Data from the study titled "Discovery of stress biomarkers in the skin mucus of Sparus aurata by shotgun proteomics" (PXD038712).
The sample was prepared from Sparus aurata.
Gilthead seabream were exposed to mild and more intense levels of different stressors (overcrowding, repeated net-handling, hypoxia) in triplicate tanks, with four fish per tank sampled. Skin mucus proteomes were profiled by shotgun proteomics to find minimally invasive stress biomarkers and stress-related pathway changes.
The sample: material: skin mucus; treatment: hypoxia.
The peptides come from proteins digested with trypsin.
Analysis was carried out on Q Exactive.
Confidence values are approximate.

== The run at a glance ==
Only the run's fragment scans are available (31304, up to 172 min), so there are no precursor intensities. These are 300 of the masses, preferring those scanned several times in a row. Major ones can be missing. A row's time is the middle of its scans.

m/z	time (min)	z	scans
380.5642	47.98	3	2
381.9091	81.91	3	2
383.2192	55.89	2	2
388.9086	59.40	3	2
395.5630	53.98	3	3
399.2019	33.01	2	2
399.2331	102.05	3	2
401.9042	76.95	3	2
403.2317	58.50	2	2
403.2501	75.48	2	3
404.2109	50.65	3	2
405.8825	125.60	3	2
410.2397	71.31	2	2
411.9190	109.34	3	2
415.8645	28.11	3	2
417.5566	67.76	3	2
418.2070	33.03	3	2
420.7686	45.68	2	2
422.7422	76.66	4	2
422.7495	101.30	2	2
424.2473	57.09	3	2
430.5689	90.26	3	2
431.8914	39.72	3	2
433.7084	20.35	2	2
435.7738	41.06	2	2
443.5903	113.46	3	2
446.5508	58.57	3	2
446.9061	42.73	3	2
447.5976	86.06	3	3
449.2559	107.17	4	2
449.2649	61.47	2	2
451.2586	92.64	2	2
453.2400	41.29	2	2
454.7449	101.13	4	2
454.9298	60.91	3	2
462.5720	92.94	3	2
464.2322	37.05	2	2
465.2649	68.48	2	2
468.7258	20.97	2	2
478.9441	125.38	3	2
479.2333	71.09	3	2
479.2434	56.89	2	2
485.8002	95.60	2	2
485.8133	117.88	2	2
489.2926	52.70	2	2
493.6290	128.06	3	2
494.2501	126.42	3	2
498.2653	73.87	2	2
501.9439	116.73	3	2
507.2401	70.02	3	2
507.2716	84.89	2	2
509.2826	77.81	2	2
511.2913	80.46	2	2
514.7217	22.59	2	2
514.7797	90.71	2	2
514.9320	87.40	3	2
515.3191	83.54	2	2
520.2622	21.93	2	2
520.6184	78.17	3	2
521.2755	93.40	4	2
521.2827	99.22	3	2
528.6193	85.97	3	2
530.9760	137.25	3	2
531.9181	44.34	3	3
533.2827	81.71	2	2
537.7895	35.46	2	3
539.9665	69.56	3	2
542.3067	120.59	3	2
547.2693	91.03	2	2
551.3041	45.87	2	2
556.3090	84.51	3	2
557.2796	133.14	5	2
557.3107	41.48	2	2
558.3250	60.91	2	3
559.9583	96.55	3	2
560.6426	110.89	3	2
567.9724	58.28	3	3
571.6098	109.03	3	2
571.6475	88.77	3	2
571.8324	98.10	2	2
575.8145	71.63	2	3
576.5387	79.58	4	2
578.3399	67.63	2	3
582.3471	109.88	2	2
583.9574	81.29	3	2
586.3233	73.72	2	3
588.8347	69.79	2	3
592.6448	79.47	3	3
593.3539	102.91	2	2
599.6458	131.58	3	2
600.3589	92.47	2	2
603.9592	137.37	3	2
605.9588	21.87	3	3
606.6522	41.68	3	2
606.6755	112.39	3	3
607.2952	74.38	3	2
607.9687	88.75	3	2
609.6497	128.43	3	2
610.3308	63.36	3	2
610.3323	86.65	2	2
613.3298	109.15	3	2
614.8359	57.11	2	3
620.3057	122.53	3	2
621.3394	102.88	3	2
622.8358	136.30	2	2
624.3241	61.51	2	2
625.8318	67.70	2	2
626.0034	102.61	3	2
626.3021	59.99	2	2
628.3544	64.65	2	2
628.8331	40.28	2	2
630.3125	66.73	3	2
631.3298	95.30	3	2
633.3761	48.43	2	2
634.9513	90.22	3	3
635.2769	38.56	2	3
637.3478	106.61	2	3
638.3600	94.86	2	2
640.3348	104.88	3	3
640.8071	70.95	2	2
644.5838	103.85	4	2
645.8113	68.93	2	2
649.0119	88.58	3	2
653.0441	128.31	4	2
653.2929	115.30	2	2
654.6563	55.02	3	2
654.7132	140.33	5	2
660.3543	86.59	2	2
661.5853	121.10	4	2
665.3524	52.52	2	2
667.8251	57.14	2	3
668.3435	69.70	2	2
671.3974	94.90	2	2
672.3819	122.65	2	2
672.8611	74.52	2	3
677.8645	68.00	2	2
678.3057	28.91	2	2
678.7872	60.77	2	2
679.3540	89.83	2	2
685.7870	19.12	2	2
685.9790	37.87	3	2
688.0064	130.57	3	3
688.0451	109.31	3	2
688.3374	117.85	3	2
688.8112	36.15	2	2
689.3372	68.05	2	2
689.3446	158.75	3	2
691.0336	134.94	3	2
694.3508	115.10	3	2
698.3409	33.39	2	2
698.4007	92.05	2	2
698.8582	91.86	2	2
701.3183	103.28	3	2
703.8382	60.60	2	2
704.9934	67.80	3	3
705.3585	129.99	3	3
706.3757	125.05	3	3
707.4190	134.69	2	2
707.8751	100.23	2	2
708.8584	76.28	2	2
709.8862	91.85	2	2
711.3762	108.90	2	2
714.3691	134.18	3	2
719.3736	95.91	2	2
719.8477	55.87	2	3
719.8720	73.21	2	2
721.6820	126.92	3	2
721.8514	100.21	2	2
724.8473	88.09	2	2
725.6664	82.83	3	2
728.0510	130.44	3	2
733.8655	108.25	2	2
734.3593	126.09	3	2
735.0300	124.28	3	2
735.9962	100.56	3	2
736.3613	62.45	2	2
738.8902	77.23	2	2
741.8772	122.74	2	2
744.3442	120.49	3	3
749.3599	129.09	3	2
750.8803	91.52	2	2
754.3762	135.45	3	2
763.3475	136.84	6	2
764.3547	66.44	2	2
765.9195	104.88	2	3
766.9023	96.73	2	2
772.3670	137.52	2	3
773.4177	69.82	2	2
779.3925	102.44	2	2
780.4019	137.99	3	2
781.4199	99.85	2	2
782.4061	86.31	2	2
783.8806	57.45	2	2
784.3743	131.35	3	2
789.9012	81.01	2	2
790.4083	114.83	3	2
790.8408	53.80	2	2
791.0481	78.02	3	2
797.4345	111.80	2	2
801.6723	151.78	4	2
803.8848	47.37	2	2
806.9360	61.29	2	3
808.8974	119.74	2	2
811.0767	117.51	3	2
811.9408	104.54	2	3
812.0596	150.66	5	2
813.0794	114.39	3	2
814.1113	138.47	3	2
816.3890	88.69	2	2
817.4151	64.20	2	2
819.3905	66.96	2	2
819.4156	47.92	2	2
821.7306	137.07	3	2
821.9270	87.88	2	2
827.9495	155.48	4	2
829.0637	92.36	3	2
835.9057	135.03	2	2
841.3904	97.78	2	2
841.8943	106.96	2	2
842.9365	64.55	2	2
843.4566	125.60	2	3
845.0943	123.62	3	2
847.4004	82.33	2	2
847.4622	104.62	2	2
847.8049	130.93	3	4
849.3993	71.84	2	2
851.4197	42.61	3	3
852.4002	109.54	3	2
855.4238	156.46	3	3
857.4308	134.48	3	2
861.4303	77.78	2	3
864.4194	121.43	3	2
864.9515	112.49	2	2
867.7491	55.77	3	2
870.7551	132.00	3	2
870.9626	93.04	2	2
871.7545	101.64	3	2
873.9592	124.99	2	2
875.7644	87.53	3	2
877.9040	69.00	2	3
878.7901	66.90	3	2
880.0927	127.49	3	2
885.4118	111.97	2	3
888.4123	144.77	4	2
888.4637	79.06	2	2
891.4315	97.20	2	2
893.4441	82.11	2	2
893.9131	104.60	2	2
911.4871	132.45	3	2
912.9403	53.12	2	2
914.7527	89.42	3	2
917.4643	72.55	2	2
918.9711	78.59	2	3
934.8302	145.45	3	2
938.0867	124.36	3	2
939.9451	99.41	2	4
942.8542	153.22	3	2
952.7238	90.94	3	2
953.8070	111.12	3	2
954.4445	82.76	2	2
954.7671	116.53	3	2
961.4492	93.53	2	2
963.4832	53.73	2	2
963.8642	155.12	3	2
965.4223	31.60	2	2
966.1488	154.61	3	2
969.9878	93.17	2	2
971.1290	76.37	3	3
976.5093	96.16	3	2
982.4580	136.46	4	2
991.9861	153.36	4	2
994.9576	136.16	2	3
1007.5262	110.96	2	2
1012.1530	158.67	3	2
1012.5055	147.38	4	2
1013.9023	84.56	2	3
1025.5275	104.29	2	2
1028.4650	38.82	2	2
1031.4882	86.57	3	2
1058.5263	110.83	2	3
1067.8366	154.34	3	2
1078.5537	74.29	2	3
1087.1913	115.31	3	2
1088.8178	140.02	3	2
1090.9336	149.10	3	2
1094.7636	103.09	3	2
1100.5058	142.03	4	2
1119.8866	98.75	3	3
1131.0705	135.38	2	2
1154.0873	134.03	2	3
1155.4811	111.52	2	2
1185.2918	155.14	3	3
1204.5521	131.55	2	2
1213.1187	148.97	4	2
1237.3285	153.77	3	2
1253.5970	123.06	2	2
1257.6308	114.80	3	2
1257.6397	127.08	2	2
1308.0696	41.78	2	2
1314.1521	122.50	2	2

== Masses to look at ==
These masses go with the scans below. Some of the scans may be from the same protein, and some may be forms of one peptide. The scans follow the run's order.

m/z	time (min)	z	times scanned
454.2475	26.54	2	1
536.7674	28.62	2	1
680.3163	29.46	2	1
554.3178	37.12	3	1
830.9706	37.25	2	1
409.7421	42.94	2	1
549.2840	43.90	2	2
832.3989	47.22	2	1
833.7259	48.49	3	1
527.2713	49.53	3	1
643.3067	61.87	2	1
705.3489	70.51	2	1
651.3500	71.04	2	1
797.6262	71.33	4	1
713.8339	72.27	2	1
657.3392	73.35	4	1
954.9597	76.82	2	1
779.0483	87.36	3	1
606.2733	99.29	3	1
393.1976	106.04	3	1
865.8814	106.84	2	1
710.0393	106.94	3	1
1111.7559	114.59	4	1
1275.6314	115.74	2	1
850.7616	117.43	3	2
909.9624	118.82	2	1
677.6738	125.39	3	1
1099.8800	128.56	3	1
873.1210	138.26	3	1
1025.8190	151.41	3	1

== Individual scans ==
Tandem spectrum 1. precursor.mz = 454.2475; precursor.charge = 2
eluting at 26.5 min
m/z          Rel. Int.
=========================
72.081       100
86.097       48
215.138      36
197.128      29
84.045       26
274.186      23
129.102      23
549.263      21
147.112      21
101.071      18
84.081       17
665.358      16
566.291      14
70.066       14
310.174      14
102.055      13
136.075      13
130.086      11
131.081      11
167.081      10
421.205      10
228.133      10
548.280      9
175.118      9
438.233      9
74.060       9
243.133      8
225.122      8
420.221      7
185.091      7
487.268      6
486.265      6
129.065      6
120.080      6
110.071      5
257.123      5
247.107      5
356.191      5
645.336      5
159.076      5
Peaks accounted for:
mz,ion
147.112,y1
310.174,y2
438.233,y3
566.291,y4
665.358,y5
243.133,b2
129.102,y1-18
130.086,y1-17
420.221,y3-18
421.205,y3-17
548.280,y4-18
549.263,y4-17
225.122,b2-18
102.055,a1
215.138,a2
228.133,internal VQ
257.123,internal QQ
356.191,internal VQQ
72.081,Imm-V
84.045,Imm-E-18
84.081,Imm-K-17
86.097,Imm-L/I
101.071,Imm-Q
136.075,Imm-Y
Peptide matches:
  ELVQQYK (confident)

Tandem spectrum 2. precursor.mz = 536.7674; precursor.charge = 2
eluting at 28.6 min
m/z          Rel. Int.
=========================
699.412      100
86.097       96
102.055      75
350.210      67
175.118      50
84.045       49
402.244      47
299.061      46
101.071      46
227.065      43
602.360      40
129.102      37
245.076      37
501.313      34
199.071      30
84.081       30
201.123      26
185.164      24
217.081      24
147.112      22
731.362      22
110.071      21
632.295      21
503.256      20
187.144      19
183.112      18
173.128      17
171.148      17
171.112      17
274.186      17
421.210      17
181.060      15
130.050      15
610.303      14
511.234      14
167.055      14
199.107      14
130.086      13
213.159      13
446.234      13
Peaks accounted for:
mz,ion
175.118,y1
274.186,y2
402.244,y3
501.313,y4
602.360,y5
699.412,y6
350.210,y6^2
245.076,b2
227.065,b2-18
102.055,a1
217.081,a2
171.112,internal PT-28
173.128,internal TV-28
183.112,internal TV-18
199.107,internal PT
201.123,internal TV
84.045,Imm-E-18
101.071,Imm-Q
Peptide matches:
  EDEPTVQVR (confident)

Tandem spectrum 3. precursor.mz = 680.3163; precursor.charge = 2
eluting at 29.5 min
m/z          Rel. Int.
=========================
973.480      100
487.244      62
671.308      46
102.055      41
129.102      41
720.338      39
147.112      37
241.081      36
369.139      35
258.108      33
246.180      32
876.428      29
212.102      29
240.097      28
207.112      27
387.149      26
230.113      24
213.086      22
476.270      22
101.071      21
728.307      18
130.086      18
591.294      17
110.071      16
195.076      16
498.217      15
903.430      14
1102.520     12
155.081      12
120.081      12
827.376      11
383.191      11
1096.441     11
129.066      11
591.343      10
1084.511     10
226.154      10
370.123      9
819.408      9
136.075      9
Peaks accounted for:
mz,ion
147.112,y1
246.180,y2
476.270,y4
591.294,y5
720.338,y6
819.408,y7
876.428,y8
973.480,y9
487.244,y9^2
1102.520,y10
258.108,b2
387.149,b3
129.102,y1-18
130.086,y1-17
1084.511,y10-18
240.097,b2-18
241.081,b2-17
369.139,b3-18
370.123,b3-17
1096.441,b10-18
101.071,a1
230.113,a2
671.308,prec-18^2
155.081,internal PG
383.191,internal EPGV
498.217,internal PGVED
102.055,Imm-E
Peptide matches:
  QEEPGVEDTEVK (confident)

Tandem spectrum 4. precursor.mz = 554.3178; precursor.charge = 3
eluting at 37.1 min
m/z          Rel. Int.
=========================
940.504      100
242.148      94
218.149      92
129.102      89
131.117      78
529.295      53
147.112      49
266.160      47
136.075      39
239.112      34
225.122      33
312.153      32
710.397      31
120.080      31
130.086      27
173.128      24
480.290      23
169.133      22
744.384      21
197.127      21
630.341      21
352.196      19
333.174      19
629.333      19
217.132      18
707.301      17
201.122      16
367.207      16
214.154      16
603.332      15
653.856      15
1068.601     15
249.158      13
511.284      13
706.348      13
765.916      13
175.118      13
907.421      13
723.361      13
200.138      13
Peaks accounted for:
mz,ion
147.112,y1
218.149,y2
333.174,y3
529.295,y5
630.341,y6
744.384,y7
940.504,y9
1068.601,y10
603.332,y11^2
653.856,y12^2
710.397,y13^2
242.148,b2
129.102,y1-18
130.086,y1-17
200.138,y2-18
201.122,y2-17
511.284,y5-18
765.916,y14-17^2
225.122,b2-17
214.154,a2
169.133,internal PV-28
197.127,internal PV
239.112,internal TH
266.160,internal HK
312.153,internal PVD
352.196,internal LTH
367.207,internal THK
480.290,internal LTHK
Peptide matches:
  LQLTHKPVNTPVDAK (confident)

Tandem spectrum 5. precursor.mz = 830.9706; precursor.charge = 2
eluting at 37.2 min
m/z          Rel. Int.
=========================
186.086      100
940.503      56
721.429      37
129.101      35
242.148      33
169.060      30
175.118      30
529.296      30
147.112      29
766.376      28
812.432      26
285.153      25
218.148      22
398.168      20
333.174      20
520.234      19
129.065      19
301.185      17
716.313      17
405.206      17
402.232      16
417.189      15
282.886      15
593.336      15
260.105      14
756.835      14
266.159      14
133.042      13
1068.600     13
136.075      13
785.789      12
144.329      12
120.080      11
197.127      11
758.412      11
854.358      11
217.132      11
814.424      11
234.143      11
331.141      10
Same neutral mass as scan 4, in a different charge state and at about the same time. Recurring here: that scan's b2, y1, y2, y3, y5, y9 and y10.
Peaks accounted for:
mz,ion
147.112,y1
218.148,y2
333.174,y3
529.296,y5
940.503,y9
1068.600,y10
242.148,b2
593.336,b5
721.429,b6
129.101,y1-18
Peptide matches:
  LQLTHKPVNTPVDAK (confident)

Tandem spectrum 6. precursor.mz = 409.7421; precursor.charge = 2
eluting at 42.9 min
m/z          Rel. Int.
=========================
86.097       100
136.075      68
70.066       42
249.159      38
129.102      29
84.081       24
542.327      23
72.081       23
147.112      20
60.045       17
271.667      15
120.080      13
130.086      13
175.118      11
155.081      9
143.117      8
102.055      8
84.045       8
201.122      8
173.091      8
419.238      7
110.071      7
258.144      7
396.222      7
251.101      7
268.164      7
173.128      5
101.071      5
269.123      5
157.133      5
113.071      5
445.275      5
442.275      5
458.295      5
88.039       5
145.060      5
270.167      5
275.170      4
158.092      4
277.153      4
Peaks accounted for:
mz,ion
147.112,y1
275.170,y2
445.275,y4
542.327,y5
271.667,y5^2
277.153,b2
129.102,y1-18
130.086,y1-17
258.144,y2-17
249.159,a2
155.081,internal PG
268.164,internal LPG
396.222,internal PGLQ
70.066,Imm-P
84.045,Imm-Q-17
84.081,Imm-K-17
86.097,Imm-L/I
101.071,Imm-Q
136.075,Imm-Y
Peptide matches:
  YLPGLQK (fairly confident)

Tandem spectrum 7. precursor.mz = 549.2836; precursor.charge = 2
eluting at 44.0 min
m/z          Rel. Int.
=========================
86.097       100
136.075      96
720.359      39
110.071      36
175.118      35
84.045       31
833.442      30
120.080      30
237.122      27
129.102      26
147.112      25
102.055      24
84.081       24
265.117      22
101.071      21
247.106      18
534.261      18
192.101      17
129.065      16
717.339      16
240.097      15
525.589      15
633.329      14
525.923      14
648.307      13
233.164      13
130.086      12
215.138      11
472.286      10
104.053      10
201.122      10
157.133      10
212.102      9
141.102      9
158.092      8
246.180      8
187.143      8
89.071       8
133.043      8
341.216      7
Peaks accounted for:
mz,ion
175.118,y1
534.261,y5
633.329,y6
720.359,y7
833.442,y8
265.117,b2
158.092,y1-17
247.106,b2-18
237.122,a2
187.143,internal TL-28
201.122,internal LS
215.138,internal TL
86.097,Imm-L/I
136.075,Imm-Y
Peptide matches:
  YTLSVNTSGR (confident)

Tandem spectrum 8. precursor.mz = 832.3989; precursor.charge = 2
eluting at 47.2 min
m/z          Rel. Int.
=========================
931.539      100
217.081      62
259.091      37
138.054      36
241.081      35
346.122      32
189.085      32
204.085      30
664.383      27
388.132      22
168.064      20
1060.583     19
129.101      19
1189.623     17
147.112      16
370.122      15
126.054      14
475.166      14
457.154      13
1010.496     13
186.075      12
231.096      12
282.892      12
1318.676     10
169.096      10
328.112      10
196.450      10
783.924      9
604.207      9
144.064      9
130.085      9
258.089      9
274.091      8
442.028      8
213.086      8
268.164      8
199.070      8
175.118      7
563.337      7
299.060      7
Peaks accounted for:
mz,ion
147.112,y1
563.337,y5
664.383,y6
931.539,y9
1060.583,y10
1189.623,y11
1318.676,y12
217.081,b2
346.122,b3
475.166,b4
604.207,b5
129.101,y1-18
130.085,y1-17
199.070,b2-18
328.112,b3-18
457.154,b4-18
189.085,a2
169.096,internal PA
231.096,internal EE-28
241.081,internal EE-18
259.091,internal EE
268.164,internal PAV
370.122,internal EEE-18
388.132,internal EEE
Peptide matches:
  SEEEEEPAVTTTTLK (confident)

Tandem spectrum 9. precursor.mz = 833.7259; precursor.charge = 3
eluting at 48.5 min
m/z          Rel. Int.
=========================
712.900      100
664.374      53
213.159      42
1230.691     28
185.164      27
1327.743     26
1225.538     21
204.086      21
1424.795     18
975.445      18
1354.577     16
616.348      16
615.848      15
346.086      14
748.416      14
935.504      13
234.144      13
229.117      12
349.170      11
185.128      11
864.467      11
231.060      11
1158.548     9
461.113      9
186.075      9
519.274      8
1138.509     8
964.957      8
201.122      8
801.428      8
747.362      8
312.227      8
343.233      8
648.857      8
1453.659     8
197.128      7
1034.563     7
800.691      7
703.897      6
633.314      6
Peaks accounted for:
mz,ion
864.467,y7
935.504,y8
1034.563,y9
1230.691,y11
615.848,y11^2
1327.743,y12
664.374,y12^2
1424.795,y13
712.900,y13^2
748.416,y14^2
185.128,b2
703.897,y13-18^2
197.128,internal PV
201.122,internal ID-28
229.117,internal ID
231.060,internal DD
346.086,internal DDD
461.113,internal DDDD
616.348,y11^2 iso1
Peptide matches:
  AIDDDDDDEAPPPVVAPRPEHTK (fairly confident)

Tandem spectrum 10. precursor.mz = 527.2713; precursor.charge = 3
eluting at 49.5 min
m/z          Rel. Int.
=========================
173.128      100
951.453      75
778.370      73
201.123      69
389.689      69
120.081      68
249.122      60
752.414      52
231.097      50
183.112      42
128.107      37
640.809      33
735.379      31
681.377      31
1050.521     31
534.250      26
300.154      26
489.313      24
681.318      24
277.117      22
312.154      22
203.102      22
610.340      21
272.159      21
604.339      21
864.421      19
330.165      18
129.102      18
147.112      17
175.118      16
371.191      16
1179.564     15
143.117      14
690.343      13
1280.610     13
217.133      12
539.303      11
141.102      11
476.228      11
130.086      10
Peaks accounted for:
mz,ion
147.112,y1
489.313,y4
604.339,y5
735.379,y6
864.421,y7
951.453,y8
476.228,y8^2
1050.521,y9
1179.564,y10
1280.610,y11
640.809,y11^2
690.343,y12^2
201.123,b2
129.102,y1-18
130.086,y1-17
183.112,b2-18
173.128,a2
203.102,internal TE-28
231.097,internal TE
312.154,internal VTE-18
330.165,internal VTE
Peptide matches:
  VTVTEVSEMDSVRK (confident)

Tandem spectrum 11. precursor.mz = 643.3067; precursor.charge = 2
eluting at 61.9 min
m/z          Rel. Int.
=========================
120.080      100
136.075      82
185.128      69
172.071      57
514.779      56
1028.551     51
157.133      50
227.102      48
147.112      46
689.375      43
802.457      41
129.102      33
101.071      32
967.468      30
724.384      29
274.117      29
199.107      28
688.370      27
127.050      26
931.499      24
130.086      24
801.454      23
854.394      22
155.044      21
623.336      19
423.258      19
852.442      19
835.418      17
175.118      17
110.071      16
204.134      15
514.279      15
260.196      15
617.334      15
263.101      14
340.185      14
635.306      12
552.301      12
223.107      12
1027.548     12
Peaks accounted for:
mz,ion
147.112,y1
260.196,y2
423.258,y3
552.301,y4
623.336,y5
724.384,y6
852.442,y7
967.468,y8
172.071,b2
129.102,y1-18
130.086,y1-17
835.418,y7-17
155.044,b2-17
101.071,Imm-Q
120.080,Imm-F
136.075,Imm-Y
Peptide matches:
  GNFDQTAEYIK (confident)
Probably co-isolated: ALAPELAQSNIR (2+, m/z 641.86): y1 175.118, b2 185.128, y5 617.334, y6 688.370, y7 801.454, y9 1027.548

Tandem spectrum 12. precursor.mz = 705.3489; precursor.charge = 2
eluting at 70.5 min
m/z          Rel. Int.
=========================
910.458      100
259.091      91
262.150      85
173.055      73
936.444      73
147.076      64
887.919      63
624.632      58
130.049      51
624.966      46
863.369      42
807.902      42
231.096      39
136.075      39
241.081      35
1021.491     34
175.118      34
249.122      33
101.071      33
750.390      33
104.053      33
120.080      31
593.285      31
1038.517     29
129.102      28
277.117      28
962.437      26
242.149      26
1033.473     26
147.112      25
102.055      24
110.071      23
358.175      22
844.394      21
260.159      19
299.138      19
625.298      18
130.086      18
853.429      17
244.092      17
Peaks accounted for:
mz,ion
147.112,y1
593.285,y6
853.429,y8
910.458,y9
1038.517,y10
259.091,b2
129.102,y1-18
130.086,y1-17
1021.491,y10-17
241.081,b2-18
102.055,a1
231.096,a2
101.071,Imm-Q
120.080,Imm-F
Peptide matches:
  EEIQGFLNSSSAK (confident)

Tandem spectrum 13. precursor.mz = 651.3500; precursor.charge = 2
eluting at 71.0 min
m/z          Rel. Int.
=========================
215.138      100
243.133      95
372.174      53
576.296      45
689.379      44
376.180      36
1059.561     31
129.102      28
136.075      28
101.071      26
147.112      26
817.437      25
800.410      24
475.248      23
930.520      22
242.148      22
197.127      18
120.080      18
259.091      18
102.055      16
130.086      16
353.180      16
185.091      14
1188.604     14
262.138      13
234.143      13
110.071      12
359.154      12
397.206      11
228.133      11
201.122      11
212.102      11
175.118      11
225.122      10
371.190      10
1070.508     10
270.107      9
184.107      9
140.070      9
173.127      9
Peaks accounted for:
mz,ion
147.112,y1
262.138,y2
376.180,y3
475.248,y4
576.296,y5
689.379,y6
817.437,y7
930.520,y8
1059.561,y9
1188.604,y10
243.133,b2
372.174,b3
129.102,y1-18
130.086,y1-17
359.154,y3-17
800.410,y7-17
225.122,b2-18
215.138,a2
173.127,internal TV-28
201.122,internal TV
242.148,internal LQ
259.091,internal EE
353.180,internal ELQ-18
371.190,internal ELQ
101.071,Imm-Q
102.055,Imm-E
Peptide matches:
  IEELQLTVNDK (confident)

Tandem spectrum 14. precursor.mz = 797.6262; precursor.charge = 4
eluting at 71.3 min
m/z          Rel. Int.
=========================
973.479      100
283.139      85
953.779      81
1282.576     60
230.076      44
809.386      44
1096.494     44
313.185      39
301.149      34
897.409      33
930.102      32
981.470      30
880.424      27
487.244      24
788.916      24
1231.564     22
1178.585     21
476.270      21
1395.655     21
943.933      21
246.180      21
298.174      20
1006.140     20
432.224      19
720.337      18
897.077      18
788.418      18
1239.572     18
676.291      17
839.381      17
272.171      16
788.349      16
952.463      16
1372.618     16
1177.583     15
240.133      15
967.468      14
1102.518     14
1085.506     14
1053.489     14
Against scan 3, this peptide measures about 1827.86 Da heavier. Shared peaks include that scan's y2, y4, y6, y9, y9^2 and y10.
Peaks accounted for:
mz,ion
246.180,y2
476.270,y4
720.337,y6
973.479,y9
487.244,y9^2
1102.518,y10
1231.564,y11
897.077,y23^3
930.102,y24^3
953.779,y25^3
230.076,b3
943.933,y17-17^2
897.409,y23^3 iso1
Peptide matches:
  GDGVAVEELREEEGTEKQEEPGVEDTEVK (fairly confident)

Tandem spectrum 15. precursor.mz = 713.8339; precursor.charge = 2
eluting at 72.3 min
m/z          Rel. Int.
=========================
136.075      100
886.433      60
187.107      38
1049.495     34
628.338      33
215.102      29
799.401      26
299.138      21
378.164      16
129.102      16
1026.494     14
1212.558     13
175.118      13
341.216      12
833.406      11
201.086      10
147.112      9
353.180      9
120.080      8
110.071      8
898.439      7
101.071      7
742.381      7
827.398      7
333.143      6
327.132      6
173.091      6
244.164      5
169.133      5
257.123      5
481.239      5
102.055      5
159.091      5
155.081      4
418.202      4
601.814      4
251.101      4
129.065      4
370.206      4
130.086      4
Peaks accounted for:
mz,ion
175.118,y1
418.202,y3
628.338,y5
742.381,y6
799.401,y7
886.433,y8
1049.495,y9
1212.558,y10
215.102,b2
378.164,b3
187.107,a2
251.101,internal YS
299.138,internal YY-28
327.132,internal YY
102.055,Imm-E
136.075,Imm-Y
Peptide matches:
  DVYYSGNPLNER (confident)

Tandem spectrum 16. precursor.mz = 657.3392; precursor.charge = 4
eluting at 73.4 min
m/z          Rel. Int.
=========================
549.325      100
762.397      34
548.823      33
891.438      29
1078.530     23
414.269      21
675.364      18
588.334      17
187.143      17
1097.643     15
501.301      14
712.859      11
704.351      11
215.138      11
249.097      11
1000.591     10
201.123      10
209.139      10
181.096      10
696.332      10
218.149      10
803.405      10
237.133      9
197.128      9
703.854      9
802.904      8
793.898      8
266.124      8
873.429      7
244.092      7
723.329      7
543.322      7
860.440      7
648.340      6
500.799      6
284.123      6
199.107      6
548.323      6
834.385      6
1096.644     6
Peaks accounted for:
mz,ion
218.149,y2
414.269,y4
501.301,y5
588.334,y6
675.364,y7
762.397,y8
891.438,y9
266.124,b2
648.340,b12^2
712.859,b13^2
201.123,y2-17
873.429,y9-18
249.097,b2-17
703.854,b13-18^2
704.351,b13-17^2
802.904,b15-18^2
181.096,internal PT-18
187.143,internal TI-28
197.128,internal PV
199.107,internal PT
215.138,internal TI
284.123,internal PDA
803.405,b15-18^2 iso1
Peptide matches:
  QHTVTFKPDAAVEPTIESSSSPVAK (fairly confident)

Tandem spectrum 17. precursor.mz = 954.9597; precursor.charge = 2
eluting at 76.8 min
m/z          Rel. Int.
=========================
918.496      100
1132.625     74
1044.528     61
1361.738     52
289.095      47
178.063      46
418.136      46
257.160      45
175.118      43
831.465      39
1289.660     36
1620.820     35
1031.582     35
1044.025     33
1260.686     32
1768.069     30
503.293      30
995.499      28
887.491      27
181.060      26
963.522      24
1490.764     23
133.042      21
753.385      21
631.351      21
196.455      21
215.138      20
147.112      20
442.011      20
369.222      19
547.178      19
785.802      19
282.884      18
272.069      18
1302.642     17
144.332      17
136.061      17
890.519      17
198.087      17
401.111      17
Peaks accounted for:
mz,ion
175.118,y1
503.293,y4
631.351,y5
831.465,y7
918.496,y8
1031.582,y9
1132.625,y10
1260.686,y11
1361.738,y12
1490.764,y13
289.095,b2
418.136,b3
547.178,b4
272.069,b2-17
401.111,b3-17
133.042,a1
215.138,internal TI
Peptide matches:
  C[Carbamidomethyl]QEETQTISSLQSQIR with an M+1 precursor (confident)

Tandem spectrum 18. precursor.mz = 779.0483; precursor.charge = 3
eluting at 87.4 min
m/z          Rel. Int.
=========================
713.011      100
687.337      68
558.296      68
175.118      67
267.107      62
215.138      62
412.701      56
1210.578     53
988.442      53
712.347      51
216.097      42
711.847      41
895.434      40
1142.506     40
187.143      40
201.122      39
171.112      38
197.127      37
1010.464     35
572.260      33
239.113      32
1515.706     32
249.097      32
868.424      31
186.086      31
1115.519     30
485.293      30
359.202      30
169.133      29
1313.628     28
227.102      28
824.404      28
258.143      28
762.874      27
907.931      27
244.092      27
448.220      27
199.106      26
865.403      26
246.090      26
Peaks accounted for:
mz,ion
175.118,y1
359.202,y3
558.296,y6
687.337,y7
824.404,y8
412.701,y8^2
895.434,y9
448.220,y9^2
1010.464,y10
1210.578,y12
713.011,y20^3
199.106,b2
865.403,b8
711.847,b13-18^2
171.112,a2
712.347,b13-18^2 iso1
Peptide matches:
  TPHEGTIEFISLDAHEGAAPSR (fairly confident)

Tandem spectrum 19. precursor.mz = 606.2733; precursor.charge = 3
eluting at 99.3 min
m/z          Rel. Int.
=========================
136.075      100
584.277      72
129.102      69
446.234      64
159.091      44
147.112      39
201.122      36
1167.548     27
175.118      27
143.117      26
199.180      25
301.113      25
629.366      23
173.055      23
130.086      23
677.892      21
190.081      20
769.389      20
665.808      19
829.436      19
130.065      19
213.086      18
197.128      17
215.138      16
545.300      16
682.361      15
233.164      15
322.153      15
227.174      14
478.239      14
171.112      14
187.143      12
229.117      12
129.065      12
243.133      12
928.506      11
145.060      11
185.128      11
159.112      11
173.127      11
Peaks accounted for:
mz,ion
175.118,y1
446.234,y4
545.300,y5
682.361,y6
769.389,y7
478.239,y8^2
1167.548,y10
584.277,y10^2
665.808,y11^2
173.055,b2
301.113,b3
145.060,a2
197.128,internal VP
213.086,internal PD
136.075,Imm-Y
159.091,Imm-W
Peptide matches:
  DGQWYPDWSHVPSSR (confident)

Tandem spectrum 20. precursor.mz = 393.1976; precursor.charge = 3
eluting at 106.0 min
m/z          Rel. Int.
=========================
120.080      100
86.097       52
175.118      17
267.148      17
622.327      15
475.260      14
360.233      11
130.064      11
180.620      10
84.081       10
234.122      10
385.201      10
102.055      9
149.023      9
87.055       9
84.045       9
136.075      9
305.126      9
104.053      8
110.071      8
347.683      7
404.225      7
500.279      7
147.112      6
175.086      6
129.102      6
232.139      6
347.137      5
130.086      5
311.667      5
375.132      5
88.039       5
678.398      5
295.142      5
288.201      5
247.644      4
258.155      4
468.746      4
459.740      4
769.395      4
Peaks accounted for:
mz,ion
147.112,y1
360.233,y3
180.620,y3^2
475.260,y4
622.327,y5
311.667,y5^2
769.395,y6
385.201,y6^2
129.102,y1-18
130.086,y1-17
87.055,a1
234.122,a2
267.148,internal FF-28
295.142,internal FF
84.081,Imm-K-17
88.039,Imm-D
120.080,Imm-F
Peptide matches:
  NFFFFDGRK (confident)

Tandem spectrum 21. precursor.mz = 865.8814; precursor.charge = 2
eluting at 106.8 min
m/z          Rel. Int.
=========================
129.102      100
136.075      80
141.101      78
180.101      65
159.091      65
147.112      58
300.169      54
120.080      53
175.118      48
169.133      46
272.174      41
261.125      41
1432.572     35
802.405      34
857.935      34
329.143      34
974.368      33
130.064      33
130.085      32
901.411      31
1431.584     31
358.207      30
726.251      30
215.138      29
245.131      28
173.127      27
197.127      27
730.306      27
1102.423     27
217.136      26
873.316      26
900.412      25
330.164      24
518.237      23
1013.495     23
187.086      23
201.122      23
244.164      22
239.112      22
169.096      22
Peaks accounted for:
mz,ion
147.112,y1
726.251,y6
873.316,y7
974.368,y8
1102.423,y9
1431.584,y12
300.169,b2
129.102,y1-18
130.085,y1-17
272.174,a2
330.164,internal SEL
120.080,Imm-F
159.091,Imm-W
Peptide matches:
  LWSELQTFC[Carbamidomethyl]C[Carbamidomethyl]SDGK (fairly confident)

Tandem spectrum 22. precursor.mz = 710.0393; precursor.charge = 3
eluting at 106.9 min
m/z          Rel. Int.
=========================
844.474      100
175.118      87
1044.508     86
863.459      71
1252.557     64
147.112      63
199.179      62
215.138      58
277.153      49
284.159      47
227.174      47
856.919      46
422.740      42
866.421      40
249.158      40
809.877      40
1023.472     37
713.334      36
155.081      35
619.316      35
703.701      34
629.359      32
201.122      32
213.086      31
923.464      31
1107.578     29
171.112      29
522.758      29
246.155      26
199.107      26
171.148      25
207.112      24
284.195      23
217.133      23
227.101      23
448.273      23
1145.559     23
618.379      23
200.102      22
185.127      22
Peaks accounted for:
mz,ion
147.112,y1
448.273,y4
618.379,y6
844.474,y8
422.740,y8^2
1145.559,y11
171.148,a2
Peptide matches:
  VVQELALTEGDEPEGITSIK (fairly confident)

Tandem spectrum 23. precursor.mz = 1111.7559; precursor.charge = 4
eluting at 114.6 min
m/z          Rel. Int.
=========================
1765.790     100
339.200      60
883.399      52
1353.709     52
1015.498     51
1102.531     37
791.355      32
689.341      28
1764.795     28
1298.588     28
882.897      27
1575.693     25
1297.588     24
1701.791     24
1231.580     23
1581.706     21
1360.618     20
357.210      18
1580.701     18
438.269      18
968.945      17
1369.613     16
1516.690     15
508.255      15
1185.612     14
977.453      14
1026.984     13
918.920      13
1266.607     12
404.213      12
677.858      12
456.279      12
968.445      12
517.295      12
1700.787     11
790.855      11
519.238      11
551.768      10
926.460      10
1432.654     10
Peaks accounted for:
mz,ion
404.213,y3
517.295,y4
689.341,y6
1015.498,y9
508.255,y9^2
1102.531,y10
551.768,y10^2
1231.580,y11
1360.618,y12
1575.693,y15
1581.706,y29^2
926.460,b8
977.453,b17^2
1026.984,b18^2
968.445,b17-18^2
968.945,b17-17^2
Peptide matches:
  QLQEDVGRPEELTEEAEVEEEEEGLGSAEESPTQGDIEQK with an M+1 precursor (fairly confident)

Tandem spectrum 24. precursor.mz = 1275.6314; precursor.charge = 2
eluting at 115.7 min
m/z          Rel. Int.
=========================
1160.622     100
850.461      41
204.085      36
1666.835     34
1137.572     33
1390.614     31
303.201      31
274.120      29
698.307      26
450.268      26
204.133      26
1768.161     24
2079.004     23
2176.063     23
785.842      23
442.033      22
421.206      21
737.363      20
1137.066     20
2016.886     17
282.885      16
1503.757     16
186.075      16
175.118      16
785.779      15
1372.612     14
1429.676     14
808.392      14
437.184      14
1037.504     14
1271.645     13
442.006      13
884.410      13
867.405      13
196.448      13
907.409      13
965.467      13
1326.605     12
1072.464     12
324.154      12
Peaks accounted for:
mz,ion
204.133,y2
303.201,y3
450.268,y4
850.461,y8
1160.622,y11
1503.757,y15
1666.835,y16
2079.004,y20
2176.063,y21
1137.066,y22^2
698.307,b7
884.410,b9
1390.614,b14
1271.645,y12-17
1372.612,b14-18
324.154,internal PPE
421.206,internal PPPE
1137.572,y22^2 iso1
Peptide matches:
  YGGPPPESVYSGAQPNVGTEIFVGK (fairly confident)

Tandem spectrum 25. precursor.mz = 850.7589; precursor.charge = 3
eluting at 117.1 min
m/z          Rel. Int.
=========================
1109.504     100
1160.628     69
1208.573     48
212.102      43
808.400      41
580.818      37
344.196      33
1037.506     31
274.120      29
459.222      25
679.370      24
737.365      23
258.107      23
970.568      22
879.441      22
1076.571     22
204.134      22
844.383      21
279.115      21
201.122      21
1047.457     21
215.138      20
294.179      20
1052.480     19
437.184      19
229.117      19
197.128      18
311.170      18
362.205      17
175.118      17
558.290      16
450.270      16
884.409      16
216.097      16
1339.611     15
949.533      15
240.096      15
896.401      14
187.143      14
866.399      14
The same neutral mass as scan 24, in a different charge state. Shared peaks include scan 24's b9, y2, y4 and y11.
Peaks accounted for:
mz,ion
204.134,y2
450.270,y4
949.533,y9
1160.628,y11
580.818,y11^2
884.409,b9
866.399,b9-18
212.102,internal GGP
216.097,internal SGA
311.170,internal PNV
Peptide matches:
  YGGPPPESVYSGAQPNVGTEIFVGK (fairly confident)

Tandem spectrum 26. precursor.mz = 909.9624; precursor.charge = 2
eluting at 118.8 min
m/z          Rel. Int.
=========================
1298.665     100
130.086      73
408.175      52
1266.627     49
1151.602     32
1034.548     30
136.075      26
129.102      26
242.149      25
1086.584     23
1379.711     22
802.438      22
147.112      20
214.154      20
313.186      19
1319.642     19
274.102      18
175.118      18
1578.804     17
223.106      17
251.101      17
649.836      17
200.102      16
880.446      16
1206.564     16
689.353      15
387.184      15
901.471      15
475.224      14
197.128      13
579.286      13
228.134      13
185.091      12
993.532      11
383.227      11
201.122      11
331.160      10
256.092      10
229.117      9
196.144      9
Peaks accounted for:
mz,ion
147.112,y1
1206.564,y10
1319.642,y11
274.102,b3
387.184,b4
129.102,y1-18
130.086,y1-17
256.092,b3-18
Peptide matches:
  ASDLLLEQC[Carbamidomethyl]ASLEELK (fairly confident)

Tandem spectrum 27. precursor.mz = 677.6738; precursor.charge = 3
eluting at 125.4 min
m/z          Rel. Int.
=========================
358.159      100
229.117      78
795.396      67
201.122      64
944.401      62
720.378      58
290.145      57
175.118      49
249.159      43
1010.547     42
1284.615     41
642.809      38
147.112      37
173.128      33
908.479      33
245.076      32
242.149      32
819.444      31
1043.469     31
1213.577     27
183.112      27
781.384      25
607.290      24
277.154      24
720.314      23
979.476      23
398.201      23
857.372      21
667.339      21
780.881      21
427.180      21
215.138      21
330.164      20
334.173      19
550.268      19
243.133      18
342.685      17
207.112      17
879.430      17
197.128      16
Peaks accounted for:
mz,ion
175.118,y1
290.145,y2
720.314,y6
857.372,y7
944.401,y8
1043.469,y9
1213.577,y11
607.290,y11^2
1284.615,y12
642.809,y12^2
780.881,y14^2
229.117,b2
358.159,b3
201.122,a2
330.164,a3
215.138,internal EI-28
242.149,internal IAG
243.133,internal EI
245.076,internal DE
249.159,internal IY-28
277.154,internal IY
781.384,y14^2 iso1
Peptide matches:
  LDEIYIAGLVSHSDLDDR (confident)
Probably co-isolated: IPAEQQQLLSSYQSLVVK (3+, m/z 677.71): y1 147.112, b6 667.339, b7 795.396, b8 908.479, y9 1010.547

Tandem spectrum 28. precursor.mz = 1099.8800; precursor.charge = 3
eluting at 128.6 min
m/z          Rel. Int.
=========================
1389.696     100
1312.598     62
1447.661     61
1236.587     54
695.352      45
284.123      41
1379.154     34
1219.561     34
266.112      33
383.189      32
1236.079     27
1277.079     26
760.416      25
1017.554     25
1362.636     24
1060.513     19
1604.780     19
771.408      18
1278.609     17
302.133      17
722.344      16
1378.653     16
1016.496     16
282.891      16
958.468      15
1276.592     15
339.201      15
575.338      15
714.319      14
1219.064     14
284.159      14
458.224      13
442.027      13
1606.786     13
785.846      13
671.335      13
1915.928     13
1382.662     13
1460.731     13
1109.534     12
Peaks accounted for:
mz,ion
575.338,y5
760.416,y7
1017.554,y10
1389.696,y14
695.352,y14^2
1460.731,y15
1604.780,y17
1915.928,y20
958.468,y20^2
284.159,b3
714.319,b7
1109.534,b11
1382.662,b14
1278.609,b13-17
339.201,internal PLQ
Peptide matches:
  PSVMNANGPLQSVSPDVGSAPGSMGSLGQSEVLK (fairly confident)

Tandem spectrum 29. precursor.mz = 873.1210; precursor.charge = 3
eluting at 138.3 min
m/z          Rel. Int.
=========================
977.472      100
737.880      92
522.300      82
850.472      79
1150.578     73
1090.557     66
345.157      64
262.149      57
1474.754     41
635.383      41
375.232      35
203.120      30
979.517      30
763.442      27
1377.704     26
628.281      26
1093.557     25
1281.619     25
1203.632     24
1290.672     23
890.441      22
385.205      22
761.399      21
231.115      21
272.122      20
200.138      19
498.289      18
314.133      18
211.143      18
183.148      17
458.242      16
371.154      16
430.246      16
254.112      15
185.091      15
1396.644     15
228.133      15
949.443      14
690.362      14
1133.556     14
Peaks accounted for: no ion series assigned
Peptide matches: unknown

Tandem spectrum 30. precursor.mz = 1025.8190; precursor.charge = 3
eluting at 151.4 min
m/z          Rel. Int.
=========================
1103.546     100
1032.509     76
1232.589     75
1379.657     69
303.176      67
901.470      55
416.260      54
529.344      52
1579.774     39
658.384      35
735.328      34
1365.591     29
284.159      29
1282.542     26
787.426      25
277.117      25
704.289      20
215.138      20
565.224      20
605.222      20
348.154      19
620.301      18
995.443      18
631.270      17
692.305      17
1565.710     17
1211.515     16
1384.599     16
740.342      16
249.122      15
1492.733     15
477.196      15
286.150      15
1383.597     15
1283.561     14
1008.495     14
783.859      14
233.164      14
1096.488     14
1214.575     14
Peaks accounted for:
mz,ion
303.176,y2
416.260,y3
529.344,y4
658.384,y5
787.426,y6
901.470,y7
1032.509,y8
1103.546,y9
1232.589,y10
1379.657,y11
1492.733,y12
1579.774,y13
620.301,b6
735.328,b7
995.443,b9
1096.488,b10
1211.515,b11
1282.542,b12
1383.597,b13
286.150,y2-17
1214.575,y10-18
1365.591,b13-18
1565.710,b15-18
215.138,internal TI
249.122,internal FE-28
277.117,internal FE
348.154,internal FEA
477.196,internal DPYT
1384.599,b13 iso1
Peptide matches:
  AVTGYQDPYTDATISLFEAMNEELIQR (fairly confident)

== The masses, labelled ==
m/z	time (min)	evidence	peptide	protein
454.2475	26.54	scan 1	ELVQQYK	EPPK1
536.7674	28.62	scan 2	EDEPTVQVR	Trichohyalin-like (A0A671TIU8)
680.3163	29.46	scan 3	QEEPGVEDTEVK	Trichohyalin-like (A0A671TIU8)
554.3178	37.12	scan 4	LQLTHKPVNTPVDAK	EPCAM
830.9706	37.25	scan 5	LQLTHKPVNTPVDAK	EPCAM
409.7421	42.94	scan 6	YLPGLQK	ctsa
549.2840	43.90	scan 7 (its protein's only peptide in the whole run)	YTLSVNTSGR	Hydroperoxide isomerase ALOXE3-like (A0A671WUC3) (rests on one peptide)
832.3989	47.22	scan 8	SEEEEEPAVTTTTLK	Trichohyalin-like (A0A671TIU8)
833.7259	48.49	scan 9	AIDDDDDDEAPPPVVAPRPEHTK	pak2b
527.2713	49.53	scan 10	VTVTEVSEMDSVRK	EPPK1
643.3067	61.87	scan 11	GNFDQTAEYIK	a variant or close relative of Tripartite motif containing 35-13 (A0A671XWG1)
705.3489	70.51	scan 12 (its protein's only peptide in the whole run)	EEIQGFLNSSSAK	Opioid growth factor receptor 2 (A0A671UJI5) (rests on one peptide)
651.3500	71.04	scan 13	IEELQLTVNDK	PSMC5
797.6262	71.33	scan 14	GDGVAVEELREEEGTEKQEEPGVEDTEVK	Trichohyalin-like (A0A671TIU8)
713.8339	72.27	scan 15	DVYYSGNPLNER	SELENOO
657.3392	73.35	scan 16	QHTVTFKPDAAVEPTIESSSSPVAK	vrk3
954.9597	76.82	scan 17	C[Carbamidomethyl]QEETQTISSLQSQIR with an M+1 precursor	Epidermal growth factor receptor substrate 15-like 1 (A0A671YVW7)
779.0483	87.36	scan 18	TPHEGTIEFISLDAHEGAAPSR	vrk3
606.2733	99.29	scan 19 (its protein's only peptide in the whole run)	DGQWYPDWSHVPSSR	NSUN2 (rests on one peptide)
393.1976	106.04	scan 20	NFFFFDGRK	SAE1
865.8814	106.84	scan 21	LWSELQTFC[Carbamidomethyl]C[Carbamidomethyl]SDGK	ctsa
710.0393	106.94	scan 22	VVQELALTEGDEPEGITSIK	Trichohyalin-like (A0A671TIU8)
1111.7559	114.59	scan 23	QLQEDVGRPEELTEEAEVEEEEEGLGSAEESPTQGDIEQK with an M+1 precursor	Trichohyalin-like (A0A671TIU8)
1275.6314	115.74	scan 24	YGGPPPESVYSGAQPNVGTEIFVGK	a variant or close relative of SYNCRIP
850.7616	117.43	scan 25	YGGPPPESVYSGAQPNVGTEIFVGK	a variant or close relative of SYNCRIP
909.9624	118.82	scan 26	ASDLLLEQC[Carbamidomethyl]ASLEELK	SELENOO
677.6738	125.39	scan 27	LDEIYIAGLVSHSDLDDR	SYNCRIP
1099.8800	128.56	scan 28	PSVMNANGPLQSVSPDVGSAPGSMGSLGQSEVLK	CAPRIN1
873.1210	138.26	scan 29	unknown	-
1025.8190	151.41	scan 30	AVTGYQDPYTDATISLFEAMNEELIQR	EPPK1

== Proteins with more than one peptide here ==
- Scans 1, 10 and 30: 3 peptides of Epiplakin 1 (EPPK1, A0A671YTV5). These scans cover residues 986-1012, 1474-1480 and 1535-1548 of its 3531 residues.
- Scans 2, 3, 8, 14, 22 and 23: 6 peptides of Trichohyalin-like (LOC115580185, A0A671TIU8). These scans cover residues 608-656, 966-980, 1232-1240 and 1723-1762 of its 2747 residues.
- Scans 6 and 21: 2 peptides of Carboxypeptidase (ctsa, A0A671V0U9). These scans cover residues 28-34 and 223-236 of its 686 residues.
- Scans 15 and 26: 2 peptides of Selenoprotein O (SELENOO, A0A671THU5). These scans cover residues 229-240 and 482-497 of its 691 residues.
- Scans 16 and 18: 2 peptides of VRK serine/threonine kinase 3 (vrk3, A0A671YKY3). These scans cover residues 140-164 and 434-455 of its 566 residues.
- Scans 24, 25 and 27: 2 peptides of Synaptotagmin binding, cytoplasmic RNA interacting protein, like (SYNCRIP, A0A671YXQ6) or of its close relatives.